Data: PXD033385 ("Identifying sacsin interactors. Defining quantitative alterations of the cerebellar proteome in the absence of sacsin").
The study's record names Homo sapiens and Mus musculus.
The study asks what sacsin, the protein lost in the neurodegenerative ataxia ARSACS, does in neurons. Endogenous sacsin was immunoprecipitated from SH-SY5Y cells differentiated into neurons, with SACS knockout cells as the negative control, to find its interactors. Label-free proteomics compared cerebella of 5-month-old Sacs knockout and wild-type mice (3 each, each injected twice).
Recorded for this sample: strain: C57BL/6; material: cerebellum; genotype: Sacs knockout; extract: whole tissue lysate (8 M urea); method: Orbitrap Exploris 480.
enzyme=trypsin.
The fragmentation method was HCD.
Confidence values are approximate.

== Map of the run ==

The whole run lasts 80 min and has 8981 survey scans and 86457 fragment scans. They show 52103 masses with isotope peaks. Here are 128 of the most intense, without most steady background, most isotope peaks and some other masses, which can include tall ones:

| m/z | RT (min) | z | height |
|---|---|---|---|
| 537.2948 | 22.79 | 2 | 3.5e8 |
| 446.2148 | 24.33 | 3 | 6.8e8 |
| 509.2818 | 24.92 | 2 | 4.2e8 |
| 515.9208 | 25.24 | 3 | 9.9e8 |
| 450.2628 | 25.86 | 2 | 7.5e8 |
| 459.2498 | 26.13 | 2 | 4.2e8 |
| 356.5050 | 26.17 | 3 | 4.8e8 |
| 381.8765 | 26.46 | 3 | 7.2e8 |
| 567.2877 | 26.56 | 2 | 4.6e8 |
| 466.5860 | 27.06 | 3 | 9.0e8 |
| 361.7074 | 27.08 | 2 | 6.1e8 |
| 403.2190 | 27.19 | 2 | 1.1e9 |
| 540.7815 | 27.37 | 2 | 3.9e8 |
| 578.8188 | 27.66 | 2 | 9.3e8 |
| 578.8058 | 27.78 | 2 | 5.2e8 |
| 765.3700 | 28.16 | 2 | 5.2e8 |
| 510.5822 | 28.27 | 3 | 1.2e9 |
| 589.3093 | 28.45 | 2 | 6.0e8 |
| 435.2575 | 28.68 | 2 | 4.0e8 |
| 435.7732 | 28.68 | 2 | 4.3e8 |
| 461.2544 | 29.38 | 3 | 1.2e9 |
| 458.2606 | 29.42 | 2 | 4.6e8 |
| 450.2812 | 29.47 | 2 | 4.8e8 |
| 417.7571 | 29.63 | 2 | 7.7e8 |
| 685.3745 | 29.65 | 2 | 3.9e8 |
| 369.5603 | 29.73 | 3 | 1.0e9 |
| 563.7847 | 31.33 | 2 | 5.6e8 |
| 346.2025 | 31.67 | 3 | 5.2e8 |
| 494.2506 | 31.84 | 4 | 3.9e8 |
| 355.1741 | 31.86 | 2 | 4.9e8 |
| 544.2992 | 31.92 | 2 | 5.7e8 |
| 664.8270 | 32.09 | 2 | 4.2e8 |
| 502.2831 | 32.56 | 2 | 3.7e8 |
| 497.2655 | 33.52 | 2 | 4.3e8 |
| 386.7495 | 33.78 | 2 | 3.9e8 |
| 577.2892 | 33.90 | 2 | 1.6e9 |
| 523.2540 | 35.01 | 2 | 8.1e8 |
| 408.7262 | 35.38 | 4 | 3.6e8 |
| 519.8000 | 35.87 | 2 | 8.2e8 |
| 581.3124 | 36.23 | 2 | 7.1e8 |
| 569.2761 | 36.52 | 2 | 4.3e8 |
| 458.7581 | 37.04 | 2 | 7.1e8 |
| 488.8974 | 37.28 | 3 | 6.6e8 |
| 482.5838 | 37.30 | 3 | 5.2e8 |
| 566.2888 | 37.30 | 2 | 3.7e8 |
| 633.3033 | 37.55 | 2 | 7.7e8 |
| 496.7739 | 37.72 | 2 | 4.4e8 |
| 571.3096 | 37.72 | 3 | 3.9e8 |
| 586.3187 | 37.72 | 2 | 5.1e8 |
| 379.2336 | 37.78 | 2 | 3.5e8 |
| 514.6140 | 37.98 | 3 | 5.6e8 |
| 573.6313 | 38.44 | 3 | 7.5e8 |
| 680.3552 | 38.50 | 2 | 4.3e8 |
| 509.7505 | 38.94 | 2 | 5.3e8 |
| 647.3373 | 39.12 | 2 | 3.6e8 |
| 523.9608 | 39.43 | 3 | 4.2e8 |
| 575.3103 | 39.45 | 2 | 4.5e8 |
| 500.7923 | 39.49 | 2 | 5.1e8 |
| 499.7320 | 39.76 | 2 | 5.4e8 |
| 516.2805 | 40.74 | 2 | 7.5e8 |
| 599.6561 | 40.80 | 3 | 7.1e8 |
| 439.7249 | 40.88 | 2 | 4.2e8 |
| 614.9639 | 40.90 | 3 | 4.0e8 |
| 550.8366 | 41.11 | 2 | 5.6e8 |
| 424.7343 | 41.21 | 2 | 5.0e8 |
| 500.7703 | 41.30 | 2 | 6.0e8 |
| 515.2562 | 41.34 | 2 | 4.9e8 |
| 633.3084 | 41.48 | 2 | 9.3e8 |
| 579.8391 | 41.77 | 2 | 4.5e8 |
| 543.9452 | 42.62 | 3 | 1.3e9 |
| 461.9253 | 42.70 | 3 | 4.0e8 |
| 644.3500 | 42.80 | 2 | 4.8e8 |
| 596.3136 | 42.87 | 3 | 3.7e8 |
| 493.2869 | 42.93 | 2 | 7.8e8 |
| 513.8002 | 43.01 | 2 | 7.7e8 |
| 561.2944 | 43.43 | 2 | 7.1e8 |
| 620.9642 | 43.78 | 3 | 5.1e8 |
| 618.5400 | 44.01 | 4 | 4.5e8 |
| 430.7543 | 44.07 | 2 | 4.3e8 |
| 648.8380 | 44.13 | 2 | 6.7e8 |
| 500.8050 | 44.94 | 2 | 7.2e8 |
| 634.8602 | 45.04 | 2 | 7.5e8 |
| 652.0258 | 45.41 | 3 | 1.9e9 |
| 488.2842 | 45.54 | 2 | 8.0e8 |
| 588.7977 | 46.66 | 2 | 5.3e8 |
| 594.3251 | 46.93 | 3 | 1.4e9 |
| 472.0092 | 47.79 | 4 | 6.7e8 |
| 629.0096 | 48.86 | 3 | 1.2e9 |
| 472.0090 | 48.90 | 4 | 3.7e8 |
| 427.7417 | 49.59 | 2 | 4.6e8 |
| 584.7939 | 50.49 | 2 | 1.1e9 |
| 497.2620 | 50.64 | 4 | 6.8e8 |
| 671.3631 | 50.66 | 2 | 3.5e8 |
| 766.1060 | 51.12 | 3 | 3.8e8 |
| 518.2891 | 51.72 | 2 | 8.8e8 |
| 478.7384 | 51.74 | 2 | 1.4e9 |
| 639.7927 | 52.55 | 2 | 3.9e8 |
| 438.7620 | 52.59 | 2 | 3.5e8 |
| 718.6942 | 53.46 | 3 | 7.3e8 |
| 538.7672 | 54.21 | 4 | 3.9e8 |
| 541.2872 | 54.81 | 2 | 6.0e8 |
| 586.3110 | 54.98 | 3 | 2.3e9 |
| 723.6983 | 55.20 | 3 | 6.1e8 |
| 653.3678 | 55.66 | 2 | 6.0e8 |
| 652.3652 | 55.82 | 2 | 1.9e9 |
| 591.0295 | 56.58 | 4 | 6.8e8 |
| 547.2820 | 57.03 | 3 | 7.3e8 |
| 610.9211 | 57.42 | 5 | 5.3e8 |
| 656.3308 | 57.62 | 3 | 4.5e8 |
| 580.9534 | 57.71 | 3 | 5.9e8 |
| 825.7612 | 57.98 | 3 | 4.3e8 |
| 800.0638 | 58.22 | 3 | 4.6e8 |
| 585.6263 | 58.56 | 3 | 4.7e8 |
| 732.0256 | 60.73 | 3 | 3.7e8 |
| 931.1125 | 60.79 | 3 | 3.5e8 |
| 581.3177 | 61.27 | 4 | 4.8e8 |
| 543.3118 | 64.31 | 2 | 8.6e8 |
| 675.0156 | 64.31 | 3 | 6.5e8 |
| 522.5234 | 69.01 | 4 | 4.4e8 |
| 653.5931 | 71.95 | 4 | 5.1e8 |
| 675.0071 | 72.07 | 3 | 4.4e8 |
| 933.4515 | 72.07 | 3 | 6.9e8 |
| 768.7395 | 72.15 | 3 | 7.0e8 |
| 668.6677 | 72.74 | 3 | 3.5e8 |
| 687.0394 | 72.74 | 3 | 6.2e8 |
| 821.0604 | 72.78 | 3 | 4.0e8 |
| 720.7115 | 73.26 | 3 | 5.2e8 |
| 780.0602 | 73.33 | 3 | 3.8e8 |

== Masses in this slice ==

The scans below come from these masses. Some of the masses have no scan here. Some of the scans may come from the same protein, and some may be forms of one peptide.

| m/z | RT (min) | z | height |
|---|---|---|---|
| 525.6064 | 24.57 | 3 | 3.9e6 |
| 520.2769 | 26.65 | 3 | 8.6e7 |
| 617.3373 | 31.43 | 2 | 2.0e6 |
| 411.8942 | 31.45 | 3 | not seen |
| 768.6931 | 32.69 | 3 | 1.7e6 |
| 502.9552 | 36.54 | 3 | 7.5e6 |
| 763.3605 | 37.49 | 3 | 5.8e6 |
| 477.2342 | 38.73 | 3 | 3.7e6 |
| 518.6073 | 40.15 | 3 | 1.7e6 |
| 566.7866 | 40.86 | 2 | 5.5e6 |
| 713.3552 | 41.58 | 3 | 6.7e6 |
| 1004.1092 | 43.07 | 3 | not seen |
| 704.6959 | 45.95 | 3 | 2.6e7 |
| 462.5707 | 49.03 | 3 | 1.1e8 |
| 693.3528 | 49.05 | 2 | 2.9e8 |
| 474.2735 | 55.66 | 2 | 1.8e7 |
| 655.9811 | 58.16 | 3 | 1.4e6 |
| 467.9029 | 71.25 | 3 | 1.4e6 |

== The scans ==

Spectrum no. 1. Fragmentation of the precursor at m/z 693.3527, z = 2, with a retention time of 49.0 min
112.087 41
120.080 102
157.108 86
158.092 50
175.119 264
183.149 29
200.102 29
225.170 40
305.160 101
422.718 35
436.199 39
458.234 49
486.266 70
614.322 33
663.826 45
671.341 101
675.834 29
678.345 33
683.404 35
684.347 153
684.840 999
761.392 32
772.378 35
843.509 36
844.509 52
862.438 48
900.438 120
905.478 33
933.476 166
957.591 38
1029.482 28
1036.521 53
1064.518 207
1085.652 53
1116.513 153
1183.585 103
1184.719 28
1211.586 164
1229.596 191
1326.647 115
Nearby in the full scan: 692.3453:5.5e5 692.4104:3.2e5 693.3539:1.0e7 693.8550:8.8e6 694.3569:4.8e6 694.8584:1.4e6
Proposed peptide: RISEQFTAMFR
Conf.: 99%
Source protein: Tubulin beta-4B chain (Tubb4b, P68372) (or a close relative)
Assignments:
  112.087 immonium R-NH3
  120.080 immonium F
  157.108 y1-H2O
  158.092 y1-NH3
  175.119 y1
  305.160 y2-NH3
  422.718 b7-H2O²⁺
  436.199 y3-NH3
  458.234 b8-H2O²⁺
  486.266 b4
  614.322 b5
  684.347 p-H2O²⁺
  684.840 p-NH3²⁺
  761.392 b6
  772.378 y6
  862.438 b7
  900.438 y7
  905.478 a8
  933.476 b8
  1029.482 y8
  1036.521 a9
  1064.518 b9
  1116.513 y9
  1183.585 a10
  1211.586 b10
  1229.596 y10

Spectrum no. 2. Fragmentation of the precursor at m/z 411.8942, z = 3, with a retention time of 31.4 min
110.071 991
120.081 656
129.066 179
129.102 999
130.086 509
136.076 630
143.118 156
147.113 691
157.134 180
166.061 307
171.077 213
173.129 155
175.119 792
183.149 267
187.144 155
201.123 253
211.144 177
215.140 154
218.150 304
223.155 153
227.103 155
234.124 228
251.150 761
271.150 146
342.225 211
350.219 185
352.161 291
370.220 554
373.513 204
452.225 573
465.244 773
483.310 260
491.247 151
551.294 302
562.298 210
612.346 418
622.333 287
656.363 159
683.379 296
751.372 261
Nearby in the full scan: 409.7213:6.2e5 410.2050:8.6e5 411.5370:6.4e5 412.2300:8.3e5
Proposed peptide: RNVIEAVYNR
Conf.: 99%
Source protein: Protein phosphatase 1A (Ppm1a, P49443)
Assignments:
  136.076 immonium Y
  175.119 y1
  271.150 b2
  342.225 a3
  370.220 b3
  452.225 y3
  551.294 y4
  612.346 b5
  622.333 y5
  683.379 b6
  751.372 y6

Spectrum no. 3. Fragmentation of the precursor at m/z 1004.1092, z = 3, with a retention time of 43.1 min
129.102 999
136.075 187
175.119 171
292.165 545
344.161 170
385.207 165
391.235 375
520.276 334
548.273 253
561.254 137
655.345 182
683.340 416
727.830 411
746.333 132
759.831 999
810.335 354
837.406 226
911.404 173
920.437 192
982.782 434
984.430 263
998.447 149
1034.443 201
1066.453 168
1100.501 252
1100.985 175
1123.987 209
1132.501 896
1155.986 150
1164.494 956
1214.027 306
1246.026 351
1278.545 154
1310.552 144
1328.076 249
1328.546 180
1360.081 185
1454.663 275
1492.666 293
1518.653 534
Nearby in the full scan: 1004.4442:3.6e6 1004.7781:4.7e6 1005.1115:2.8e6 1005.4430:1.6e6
Proposed peptide: YKVEYPVM[Oxidation]YSTDPENGHM[Oxidation]FNC[Carbamidomethyl]IQR
Conf.: 90%
Source protein: Glutathione S-transferase 3, mitochondrial (Mgst3, Q9CPU4)
Assignments:
  136.075 immonium Y
  175.119 y1
  292.165 b2
  344.161 internal PVM[Oxidation]
  391.235 b3
  520.276 b4
  561.254 y8²⁺
  655.345 a5
  683.340 b5
  727.830 y12-CH4SO²⁺
  759.831 y12²⁺
  837.406 y6
  920.437 y7-CH4SO
  982.782 p-CH4SO³⁺
  984.430 y7
  1132.501 y19-CH4SO²⁺
  1155.986 y19-NH3²⁺
  1164.494 y19²⁺
  1214.027 y20-CH4SO²⁺
  1246.026 y20²⁺
  1278.545 y21-CH4SO²⁺
  1310.552 y21²⁺
  1328.076 y22-CH4SO²⁺
  1360.081 y22²⁺
  1454.663 y12-CH4SO
  1492.666 b12
  1518.653 y12

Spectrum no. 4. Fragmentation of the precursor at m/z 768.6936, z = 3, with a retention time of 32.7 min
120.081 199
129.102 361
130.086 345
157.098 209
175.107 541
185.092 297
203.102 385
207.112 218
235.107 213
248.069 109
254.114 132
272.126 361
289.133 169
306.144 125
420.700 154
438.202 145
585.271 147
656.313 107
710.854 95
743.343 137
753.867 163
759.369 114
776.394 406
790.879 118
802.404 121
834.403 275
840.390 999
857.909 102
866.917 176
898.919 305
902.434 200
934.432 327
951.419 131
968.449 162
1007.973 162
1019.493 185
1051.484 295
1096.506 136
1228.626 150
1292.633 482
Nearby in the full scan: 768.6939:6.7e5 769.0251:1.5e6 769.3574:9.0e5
Proposed peptide: TTSFAESC[Carbamidomethyl]KPVQQPSAFGSM[Oxidation]K
Conf.: 99%
Source protein: Glycogen synthase kinase-3 beta (Gsk3b, Q9WV60)
Assignments:
  120.081 immonium F
  129.102 y1-H2O
  130.086 y1-NH3
  175.107 a2
  185.092 b2-H2O
  203.102 b2
  207.112 internal SF-CO
  235.107 internal SF
  248.069 internal SC[Carbamidomethyl]
  272.126 b3-H2O
  289.133 internal C[Carbamidomethyl]K
  306.144 internal SFA
  420.700 y8²⁺
  438.202 y4
  585.271 y5
  656.313 y6
  710.854 y13²⁺
  743.343 y7
  776.394 y8-CH4SO
  790.879 y14²⁺
  834.403 y15²⁺
  840.390 y8
  866.917 y16-CH4SO²⁺
  898.919 y16²⁺
  902.434 y17-CH4SO²⁺
  934.432 y17²⁺
  951.419 y9-NH3
  968.449 y9
  1007.973 y18²⁺
  1019.493 y19-CH4SO²⁺
  1051.484 y19²⁺
  1096.506 y10
  1228.626 y12-CH4SO
  1292.633 y12

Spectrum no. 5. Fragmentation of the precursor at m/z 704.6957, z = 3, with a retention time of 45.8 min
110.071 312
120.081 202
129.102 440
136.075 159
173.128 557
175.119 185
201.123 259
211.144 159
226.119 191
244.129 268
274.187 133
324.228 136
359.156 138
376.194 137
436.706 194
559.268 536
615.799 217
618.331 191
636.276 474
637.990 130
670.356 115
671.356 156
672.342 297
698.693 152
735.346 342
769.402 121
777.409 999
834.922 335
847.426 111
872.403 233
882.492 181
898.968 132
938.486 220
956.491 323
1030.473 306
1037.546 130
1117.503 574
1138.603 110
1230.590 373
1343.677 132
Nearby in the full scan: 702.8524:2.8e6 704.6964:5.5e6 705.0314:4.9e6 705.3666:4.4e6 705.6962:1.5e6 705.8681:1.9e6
Proposed peptide: SLDKDPLLLSGTHVMEGSGR
Conf.: 99%
Source protein: Plasma membrane calcium-transporting ATPase 1 (Atp2b1, G5E829)
Assignments:
  110.071 immonium H
  173.128 a2
  175.119 y1
  201.123 b2
  211.144 internal PL
  244.129 internal DK
  324.228 internal PLL
  359.156 internal DKD
  376.194 y4
  436.706 y8²⁺
  559.268 b5
  615.799 y12²⁺
  636.276 y6
  637.990 y18³⁺
  672.342 y13²⁺
  698.693 p-H2O³⁺
  735.346 y7
  769.402 b7
  777.409 y15²⁺
  834.922 y16²⁺
  872.403 y8
  882.492 b8
  898.968 y17²⁺
  956.491 y18²⁺
  1030.473 y10
  1117.503 y11
  1230.590 y12
  1343.677 y13

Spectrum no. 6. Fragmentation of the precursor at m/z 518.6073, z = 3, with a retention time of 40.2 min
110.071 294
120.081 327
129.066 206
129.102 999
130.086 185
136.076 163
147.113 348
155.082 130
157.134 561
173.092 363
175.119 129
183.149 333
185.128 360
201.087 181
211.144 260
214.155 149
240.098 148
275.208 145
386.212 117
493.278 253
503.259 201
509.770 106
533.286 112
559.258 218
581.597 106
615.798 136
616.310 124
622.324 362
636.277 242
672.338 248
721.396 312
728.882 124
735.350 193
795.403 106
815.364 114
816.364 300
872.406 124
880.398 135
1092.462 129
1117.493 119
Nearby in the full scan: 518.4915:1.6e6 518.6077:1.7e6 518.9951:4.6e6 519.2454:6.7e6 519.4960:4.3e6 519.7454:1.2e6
Against scan 5, this peptide measures about 558.27 Da lighter. The peaks in common include scan 5's y1, y6, y7, y8, y11, y12²⁺ and y13²⁺.
Proposed peptide: PLLLSGTHVMEGSGR
Conf.: 99%
Source protein: Plasma membrane calcium-transporting ATPase 1 (Atp2b1, G5E829)
Assignments:
  110.071 immonium H
  175.119 y1
  183.149 a2
  211.144 b2
  559.258 y11²⁺
  615.798 y12²⁺
  636.277 y6
  672.338 y13²⁺
  728.882 y14²⁺
  735.350 y7
  872.406 y8
  1117.493 y11

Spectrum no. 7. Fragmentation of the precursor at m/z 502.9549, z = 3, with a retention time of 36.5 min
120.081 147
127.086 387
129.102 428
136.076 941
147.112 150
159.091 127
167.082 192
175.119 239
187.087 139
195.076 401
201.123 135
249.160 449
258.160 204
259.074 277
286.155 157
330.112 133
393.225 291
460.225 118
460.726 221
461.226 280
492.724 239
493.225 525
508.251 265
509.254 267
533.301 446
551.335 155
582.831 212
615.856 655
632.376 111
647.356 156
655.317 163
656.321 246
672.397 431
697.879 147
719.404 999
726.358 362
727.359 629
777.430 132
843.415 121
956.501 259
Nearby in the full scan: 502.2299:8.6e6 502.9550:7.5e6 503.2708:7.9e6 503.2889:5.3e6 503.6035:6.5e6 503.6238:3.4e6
Proposed peptide: YLESRVEEIIKK
Conf.: 90%
Source protein: Protein phosphatase 1A (Ppm1a, P49443)
Assignments:
  129.102 y1-H2O
  136.076 immonium Y
  147.112 y1
  249.160 a2
  493.225 b4
  551.335 y9²⁺
  615.856 y10²⁺
  672.397 y11²⁺

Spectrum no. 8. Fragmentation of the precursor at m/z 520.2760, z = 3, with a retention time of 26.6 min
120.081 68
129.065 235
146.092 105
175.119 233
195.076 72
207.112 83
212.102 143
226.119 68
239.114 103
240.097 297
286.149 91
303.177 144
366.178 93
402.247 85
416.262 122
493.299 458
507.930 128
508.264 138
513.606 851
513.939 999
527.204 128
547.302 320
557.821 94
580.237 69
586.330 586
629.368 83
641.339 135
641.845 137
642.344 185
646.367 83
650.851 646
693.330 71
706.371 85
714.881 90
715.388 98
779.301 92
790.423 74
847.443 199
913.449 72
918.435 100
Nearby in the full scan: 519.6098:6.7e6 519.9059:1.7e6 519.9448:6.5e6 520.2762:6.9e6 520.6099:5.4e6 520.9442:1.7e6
Proposed peptide: ERIQNAGGSVMIQR
Conf.: 99%
Source protein: Protein phosphatase 1A (Ppm1a, P49443) (or a close relative)
Assignments:
  175.119 y1
  286.149 b2
  303.177 y2
  416.262 y3
  547.302 y4
  641.339 b5
  646.367 y5
  715.388 y13²⁺
  790.423 y7
  847.443 y8
  913.449 b9

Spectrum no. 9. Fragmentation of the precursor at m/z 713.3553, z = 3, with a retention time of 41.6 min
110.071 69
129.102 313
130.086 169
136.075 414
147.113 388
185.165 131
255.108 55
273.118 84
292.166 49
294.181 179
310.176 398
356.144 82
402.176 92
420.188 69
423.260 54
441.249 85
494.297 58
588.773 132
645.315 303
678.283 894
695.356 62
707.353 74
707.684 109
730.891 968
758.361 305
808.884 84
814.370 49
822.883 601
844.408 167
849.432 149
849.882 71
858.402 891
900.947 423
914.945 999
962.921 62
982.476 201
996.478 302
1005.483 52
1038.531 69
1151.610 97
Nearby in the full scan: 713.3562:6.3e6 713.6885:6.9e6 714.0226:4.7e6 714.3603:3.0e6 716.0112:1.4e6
Proposed peptide: RDYQDVRNEIPEEALYK
Conf.: 99%
Source protein: Plasma membrane calcium-transporting ATPase 1 (Atp2b1, G5E829)
Assignments:
  129.102 y1-H2O
  130.086 y1-NH3
  136.075 immonium Y
  147.113 y1
  255.108 b2-NH3
  292.166 y2-H2O
  310.176 y2
  356.144 internal PEE
  423.260 y3
  494.297 y4
  588.773 b9²⁺
  645.315 b10²⁺
  678.283 b5
  707.353 p-H2O³⁺
  707.684 p-NH3³⁺
  730.891 y12²⁺
  758.361 b12²⁺
  814.370 b13-NH3²⁺
  822.883 b13²⁺
  849.432 y7
  849.882 b14-NH3²⁺
  858.402 b14²⁺
  914.945 b15²⁺
  982.476 y16-H2O²⁺
  996.478 b16²⁺

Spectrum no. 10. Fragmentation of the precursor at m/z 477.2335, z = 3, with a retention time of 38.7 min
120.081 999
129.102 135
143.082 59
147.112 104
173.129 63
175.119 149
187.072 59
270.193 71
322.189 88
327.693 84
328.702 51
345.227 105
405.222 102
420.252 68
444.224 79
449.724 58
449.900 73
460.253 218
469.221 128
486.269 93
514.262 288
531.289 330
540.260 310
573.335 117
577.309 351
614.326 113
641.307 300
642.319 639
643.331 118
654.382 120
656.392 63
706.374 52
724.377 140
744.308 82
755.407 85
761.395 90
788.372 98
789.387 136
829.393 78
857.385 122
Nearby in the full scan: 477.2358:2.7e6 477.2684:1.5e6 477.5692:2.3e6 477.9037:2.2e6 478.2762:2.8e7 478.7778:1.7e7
Proposed peptide: RIS[Formyl]EQFTAM[Oxidation]FR
Conf.: 85%
Source protein: Tubulin beta-4B chain (Tubb4b, P68372) (or a close relative)
Assignments:
  120.081 immonium F
  175.119 y1
  270.193 b2
  322.189 y2
  405.222 y3-CH4SO
  469.221 y3
  486.269 a4
  514.262 b4
  540.260 y4
  577.309 y5-CH4SO
  614.326 a5
  641.307 y5
  642.319 b5
  724.377 y6-CH4SO
  761.395 a6
  788.372 y6
  789.387 b6

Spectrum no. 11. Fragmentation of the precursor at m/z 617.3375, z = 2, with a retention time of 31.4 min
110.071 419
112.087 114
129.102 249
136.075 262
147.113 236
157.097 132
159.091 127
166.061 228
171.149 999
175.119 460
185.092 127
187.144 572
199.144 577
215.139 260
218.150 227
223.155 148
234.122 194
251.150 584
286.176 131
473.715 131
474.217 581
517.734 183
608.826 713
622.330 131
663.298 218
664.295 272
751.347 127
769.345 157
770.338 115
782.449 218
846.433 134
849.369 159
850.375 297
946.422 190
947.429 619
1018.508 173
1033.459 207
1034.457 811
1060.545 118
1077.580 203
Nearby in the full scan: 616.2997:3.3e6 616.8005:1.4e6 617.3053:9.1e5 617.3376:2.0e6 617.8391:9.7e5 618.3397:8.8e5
Proposed peptide: RNVIEAVYNR
Conf.: 90%
Source protein: Protein phosphatase 1A (Ppm1a, P49443)
Assignments:
  112.087 immonium R-NH3
  136.075 immonium Y
  175.119 y1
  608.826 p-NH3²⁺
  622.330 y5
  782.449 b7
  846.433 y7-H2O
  1060.545 y9-NH3
  1077.580 y9
Likely also present: VVSPWNSEDAK (2+, m/z 616.30): y1 147.113, b2 199.144, y2 218.150, b3 286.176, y6 663.298, y7 849.369, y8 946.422, y9 1033.459

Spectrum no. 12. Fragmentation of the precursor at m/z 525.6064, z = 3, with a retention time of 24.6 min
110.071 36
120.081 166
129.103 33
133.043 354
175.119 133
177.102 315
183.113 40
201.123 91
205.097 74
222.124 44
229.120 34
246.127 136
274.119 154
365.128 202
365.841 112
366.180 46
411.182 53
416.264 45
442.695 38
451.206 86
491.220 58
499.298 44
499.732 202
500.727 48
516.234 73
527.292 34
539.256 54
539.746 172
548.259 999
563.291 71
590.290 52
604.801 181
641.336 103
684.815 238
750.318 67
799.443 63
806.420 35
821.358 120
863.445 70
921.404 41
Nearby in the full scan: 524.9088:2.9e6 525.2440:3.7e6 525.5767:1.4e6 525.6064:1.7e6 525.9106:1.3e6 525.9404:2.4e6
Relative to scan 8, this peptide measures about 15.99 Da heavier. Recurring here: that scan's b5, y1 and y3. Moved by the same mass: that scan's y4 to 563.291, y7 to 806.420, y8 to 863.445.
Proposed peptide: ERIQNAGGSVM[Oxidation]IQR
Conf.: 90%
Source protein: Protein phosphatase 1A (Ppm1a, P49443) (or a close relative)
Assignments:
  175.119 y1
  416.264 y3
  499.298 a4
  527.292 b4
  563.291 y4
  641.336 b5
  799.443 y8-CH4SO
  806.420 y7
  863.445 y8

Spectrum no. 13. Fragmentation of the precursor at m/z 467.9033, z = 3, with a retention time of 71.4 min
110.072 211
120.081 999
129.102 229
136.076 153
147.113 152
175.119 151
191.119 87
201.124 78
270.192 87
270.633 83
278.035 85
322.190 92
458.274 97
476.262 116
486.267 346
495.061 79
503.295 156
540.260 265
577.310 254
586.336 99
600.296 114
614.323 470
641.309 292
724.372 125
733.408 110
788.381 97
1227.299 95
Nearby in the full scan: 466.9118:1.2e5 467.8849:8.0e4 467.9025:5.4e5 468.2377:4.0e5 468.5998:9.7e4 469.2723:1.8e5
Relative to scan 1, this peptide measures about 16.00 Da heavier. The peaks in common include scan 1's b4, b5 and y1. Shifted by that mass: that scan's y6 to 788.381.
Proposed peptide: RISEQFTAM[Oxidation]FR
Conf.: 99%
Source protein: Tubulin beta-4B chain (Tubb4b, P68372) (or a close relative)
Assignments:
  120.081 immonium F
  175.119 y1
  201.124 internal IS
  270.192 b2
  270.633 y4²⁺
  322.190 y2
  458.274 a4
  476.262 y4-CH4SO
  486.267 b4
  540.260 y4
  577.310 y5-CH4SO
  586.336 a5
  614.323 b5
  641.309 y5
  788.381 y6

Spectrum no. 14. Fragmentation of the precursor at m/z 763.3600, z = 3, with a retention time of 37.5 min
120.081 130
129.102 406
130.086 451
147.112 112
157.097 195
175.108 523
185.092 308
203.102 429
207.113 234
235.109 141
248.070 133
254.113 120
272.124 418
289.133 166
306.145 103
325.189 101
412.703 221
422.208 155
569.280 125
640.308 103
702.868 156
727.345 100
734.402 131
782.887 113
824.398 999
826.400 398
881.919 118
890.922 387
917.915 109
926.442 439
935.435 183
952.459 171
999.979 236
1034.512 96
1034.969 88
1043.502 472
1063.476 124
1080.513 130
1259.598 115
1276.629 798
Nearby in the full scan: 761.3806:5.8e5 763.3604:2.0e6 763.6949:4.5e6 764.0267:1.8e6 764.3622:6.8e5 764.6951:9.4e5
Relative to scan 4, the neutral mass is about 16.00 Da lighter. The peaks in common include scan 4's b2. Moved by the same mass: that scan's y4 to 422.208, y5 to 569.280, y6 to 640.308, y7 to 727.345, y8 to 824.398.
Proposed peptide: TTSFAESC[Carbamidomethyl]KPVQQPSAFGSMK
Conf.: 99%
Source protein: Glycogen synthase kinase-3 beta (Gsk3b, Q9WV60)
Assignments:
  120.081 immonium F
  129.102 y1-H2O
  130.086 y1-NH3
  147.112 y1
  175.108 a2
  185.092 b2-H2O
  203.102 b2
  207.113 internal SF-CO
  235.109 internal SF
  248.070 internal SC[Carbamidomethyl]
  272.124 b3-H2O
  289.133 internal C[Carbamidomethyl]K
  306.145 internal SFA
  325.189 internal PVQ
  412.703 y8²⁺
  422.208 y4
  569.280 y5
  640.308 y6
  702.868 y13²⁺
  727.345 y7
  782.887 y14²⁺
  824.398 y8
  826.400 y15²⁺
  881.919 y16-H2O²⁺
  890.922 y16²⁺
  917.915 y17-NH3²⁺
  926.442 y17²⁺
  935.435 y9-NH3
  952.459 y9
  999.979 y18²⁺
  1034.969 y19-NH3²⁺
  1043.502 y19²⁺
  1063.476 y10-NH3
  1080.513 y10
  1259.598 y12-NH3
  1276.629 y12

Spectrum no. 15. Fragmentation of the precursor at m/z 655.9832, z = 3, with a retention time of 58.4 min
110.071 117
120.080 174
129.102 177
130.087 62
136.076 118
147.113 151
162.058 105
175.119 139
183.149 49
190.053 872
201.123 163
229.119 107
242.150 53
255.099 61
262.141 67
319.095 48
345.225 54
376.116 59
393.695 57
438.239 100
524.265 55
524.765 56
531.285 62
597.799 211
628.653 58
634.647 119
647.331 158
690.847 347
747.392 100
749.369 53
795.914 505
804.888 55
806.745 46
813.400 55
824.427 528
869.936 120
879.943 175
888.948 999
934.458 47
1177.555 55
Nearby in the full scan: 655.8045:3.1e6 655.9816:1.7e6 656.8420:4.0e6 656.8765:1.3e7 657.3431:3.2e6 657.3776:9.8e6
Proposed peptide: [Acetyl]-M[Oxidation]EGPLSVFGDRSTGEAVR
Conf.: 99%
Source protein: T-complex protein 1 subunit alpha (Tcp1, P11983)
Assignments:
  120.080 immonium F
  162.058 a1
  175.119 y1
  190.053 b1
  201.123 internal LS
  255.099 b2-CH4SO
  319.095 b2
  345.225 y3
  376.116 b3
  438.239 y8²⁺
  524.265 y10²⁺
  524.765 y10²⁺+i
  531.285 y5
  597.799 y11²⁺
  634.647 p-CH4SO³⁺
  647.331 y12²⁺
  690.847 y13²⁺
  747.392 y14²⁺
  795.914 y15²⁺
  824.427 y16²⁺
  879.943 y17-H2O²⁺
  888.948 y17²⁺
  1177.555 y11-NH3

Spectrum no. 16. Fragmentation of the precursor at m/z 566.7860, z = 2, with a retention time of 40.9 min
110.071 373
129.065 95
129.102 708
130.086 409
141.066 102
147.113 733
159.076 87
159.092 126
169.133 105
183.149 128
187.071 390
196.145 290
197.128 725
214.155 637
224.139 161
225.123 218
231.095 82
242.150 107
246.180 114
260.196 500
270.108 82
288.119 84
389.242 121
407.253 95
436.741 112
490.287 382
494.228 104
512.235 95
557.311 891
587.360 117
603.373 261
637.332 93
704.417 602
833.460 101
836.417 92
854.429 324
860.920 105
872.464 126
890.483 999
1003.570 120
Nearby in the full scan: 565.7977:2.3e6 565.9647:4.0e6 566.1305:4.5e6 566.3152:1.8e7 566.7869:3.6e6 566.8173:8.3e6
Proposed peptide: SLHDALC[Trioxidation]VVK
Conf.: 40%
Source protein: T-complex protein 1 subunit alpha (Tcp1, P11983), if the peptide is right
Assignments:
  110.071 immonium H
  129.102 y1-H2O
  130.086 y1-NH3
  147.113 y1
  246.180 y2
  637.332 b6

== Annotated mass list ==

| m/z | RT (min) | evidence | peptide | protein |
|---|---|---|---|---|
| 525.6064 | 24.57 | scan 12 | ERIQNAGGSVM[Oxidation]IQR | Ppm1a (or a close relative) |
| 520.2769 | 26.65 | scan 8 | ERIQNAGGSVMIQR | Ppm1a (or a close relative) |
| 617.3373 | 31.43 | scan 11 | RNVIEAVYNR | Ppm1a |
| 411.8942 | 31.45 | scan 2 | RNVIEAVYNR | Ppm1a |
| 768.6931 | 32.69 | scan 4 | TTSFAESC[Carbamidomethyl]KPVQQPSAFGSM[Oxidation]K | Gsk3b |
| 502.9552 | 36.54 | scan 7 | YLESRVEEIIKK | Ppm1a |
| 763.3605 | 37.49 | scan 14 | TTSFAESC[Carbamidomethyl]KPVQQPSAFGSMK | Gsk3b |
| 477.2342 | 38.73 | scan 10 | RIS[Formyl]EQFTAM[Oxidation]FR | Tubb4b (or a close relative) |
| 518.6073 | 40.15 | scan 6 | PLLLSGTHVMEGSGR | Atp2b1 |
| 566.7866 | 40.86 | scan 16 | SLHDALC[Trioxidation]VVK (only a guess) | Tcp1, if the peptide is right |
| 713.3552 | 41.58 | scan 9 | RDYQDVRNEIPEEALYK | Atp2b1 |
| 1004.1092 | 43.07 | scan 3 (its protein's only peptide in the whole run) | YKVEYPVM[Oxidation]YSTDPENGHM[Oxidation]FNC[Carbamidomethyl]IQR | Mgst3 (rests on one peptide) |
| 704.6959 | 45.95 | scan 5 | SLDKDPLLLSGTHVMEGSGR | Atp2b1 |
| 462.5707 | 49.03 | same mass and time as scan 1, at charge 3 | RISEQFTAMFR | Tubb4b (or a close relative) |
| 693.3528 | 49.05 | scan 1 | RISEQFTAMFR | Tubb4b (or a close relative) |
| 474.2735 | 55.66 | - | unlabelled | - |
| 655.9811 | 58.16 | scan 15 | [Acetyl]-M[Oxidation]EGPLSVFGDRSTGEAVR | Tcp1 |
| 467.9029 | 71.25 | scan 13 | RISEQFTAM[Oxidation]FR | Tubb4b (or a close relative) |

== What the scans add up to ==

- Scans 2, 7, 8, 11 and 12: 3 peptides of Protein phosphatase 1A (Ppm1a, P49443). These scans cover residues 173-186, 311-322 and 355-364 of its 382 residues. 1 of the peptides could also come from a close relative.
- Scans 5, 6 and 9: 3 peptides of Plasma membrane calcium-transporting ATPase 1 (Atp2b1, G5E829). These scans cover residues 253-272 and 558-574 of its 1220 residues.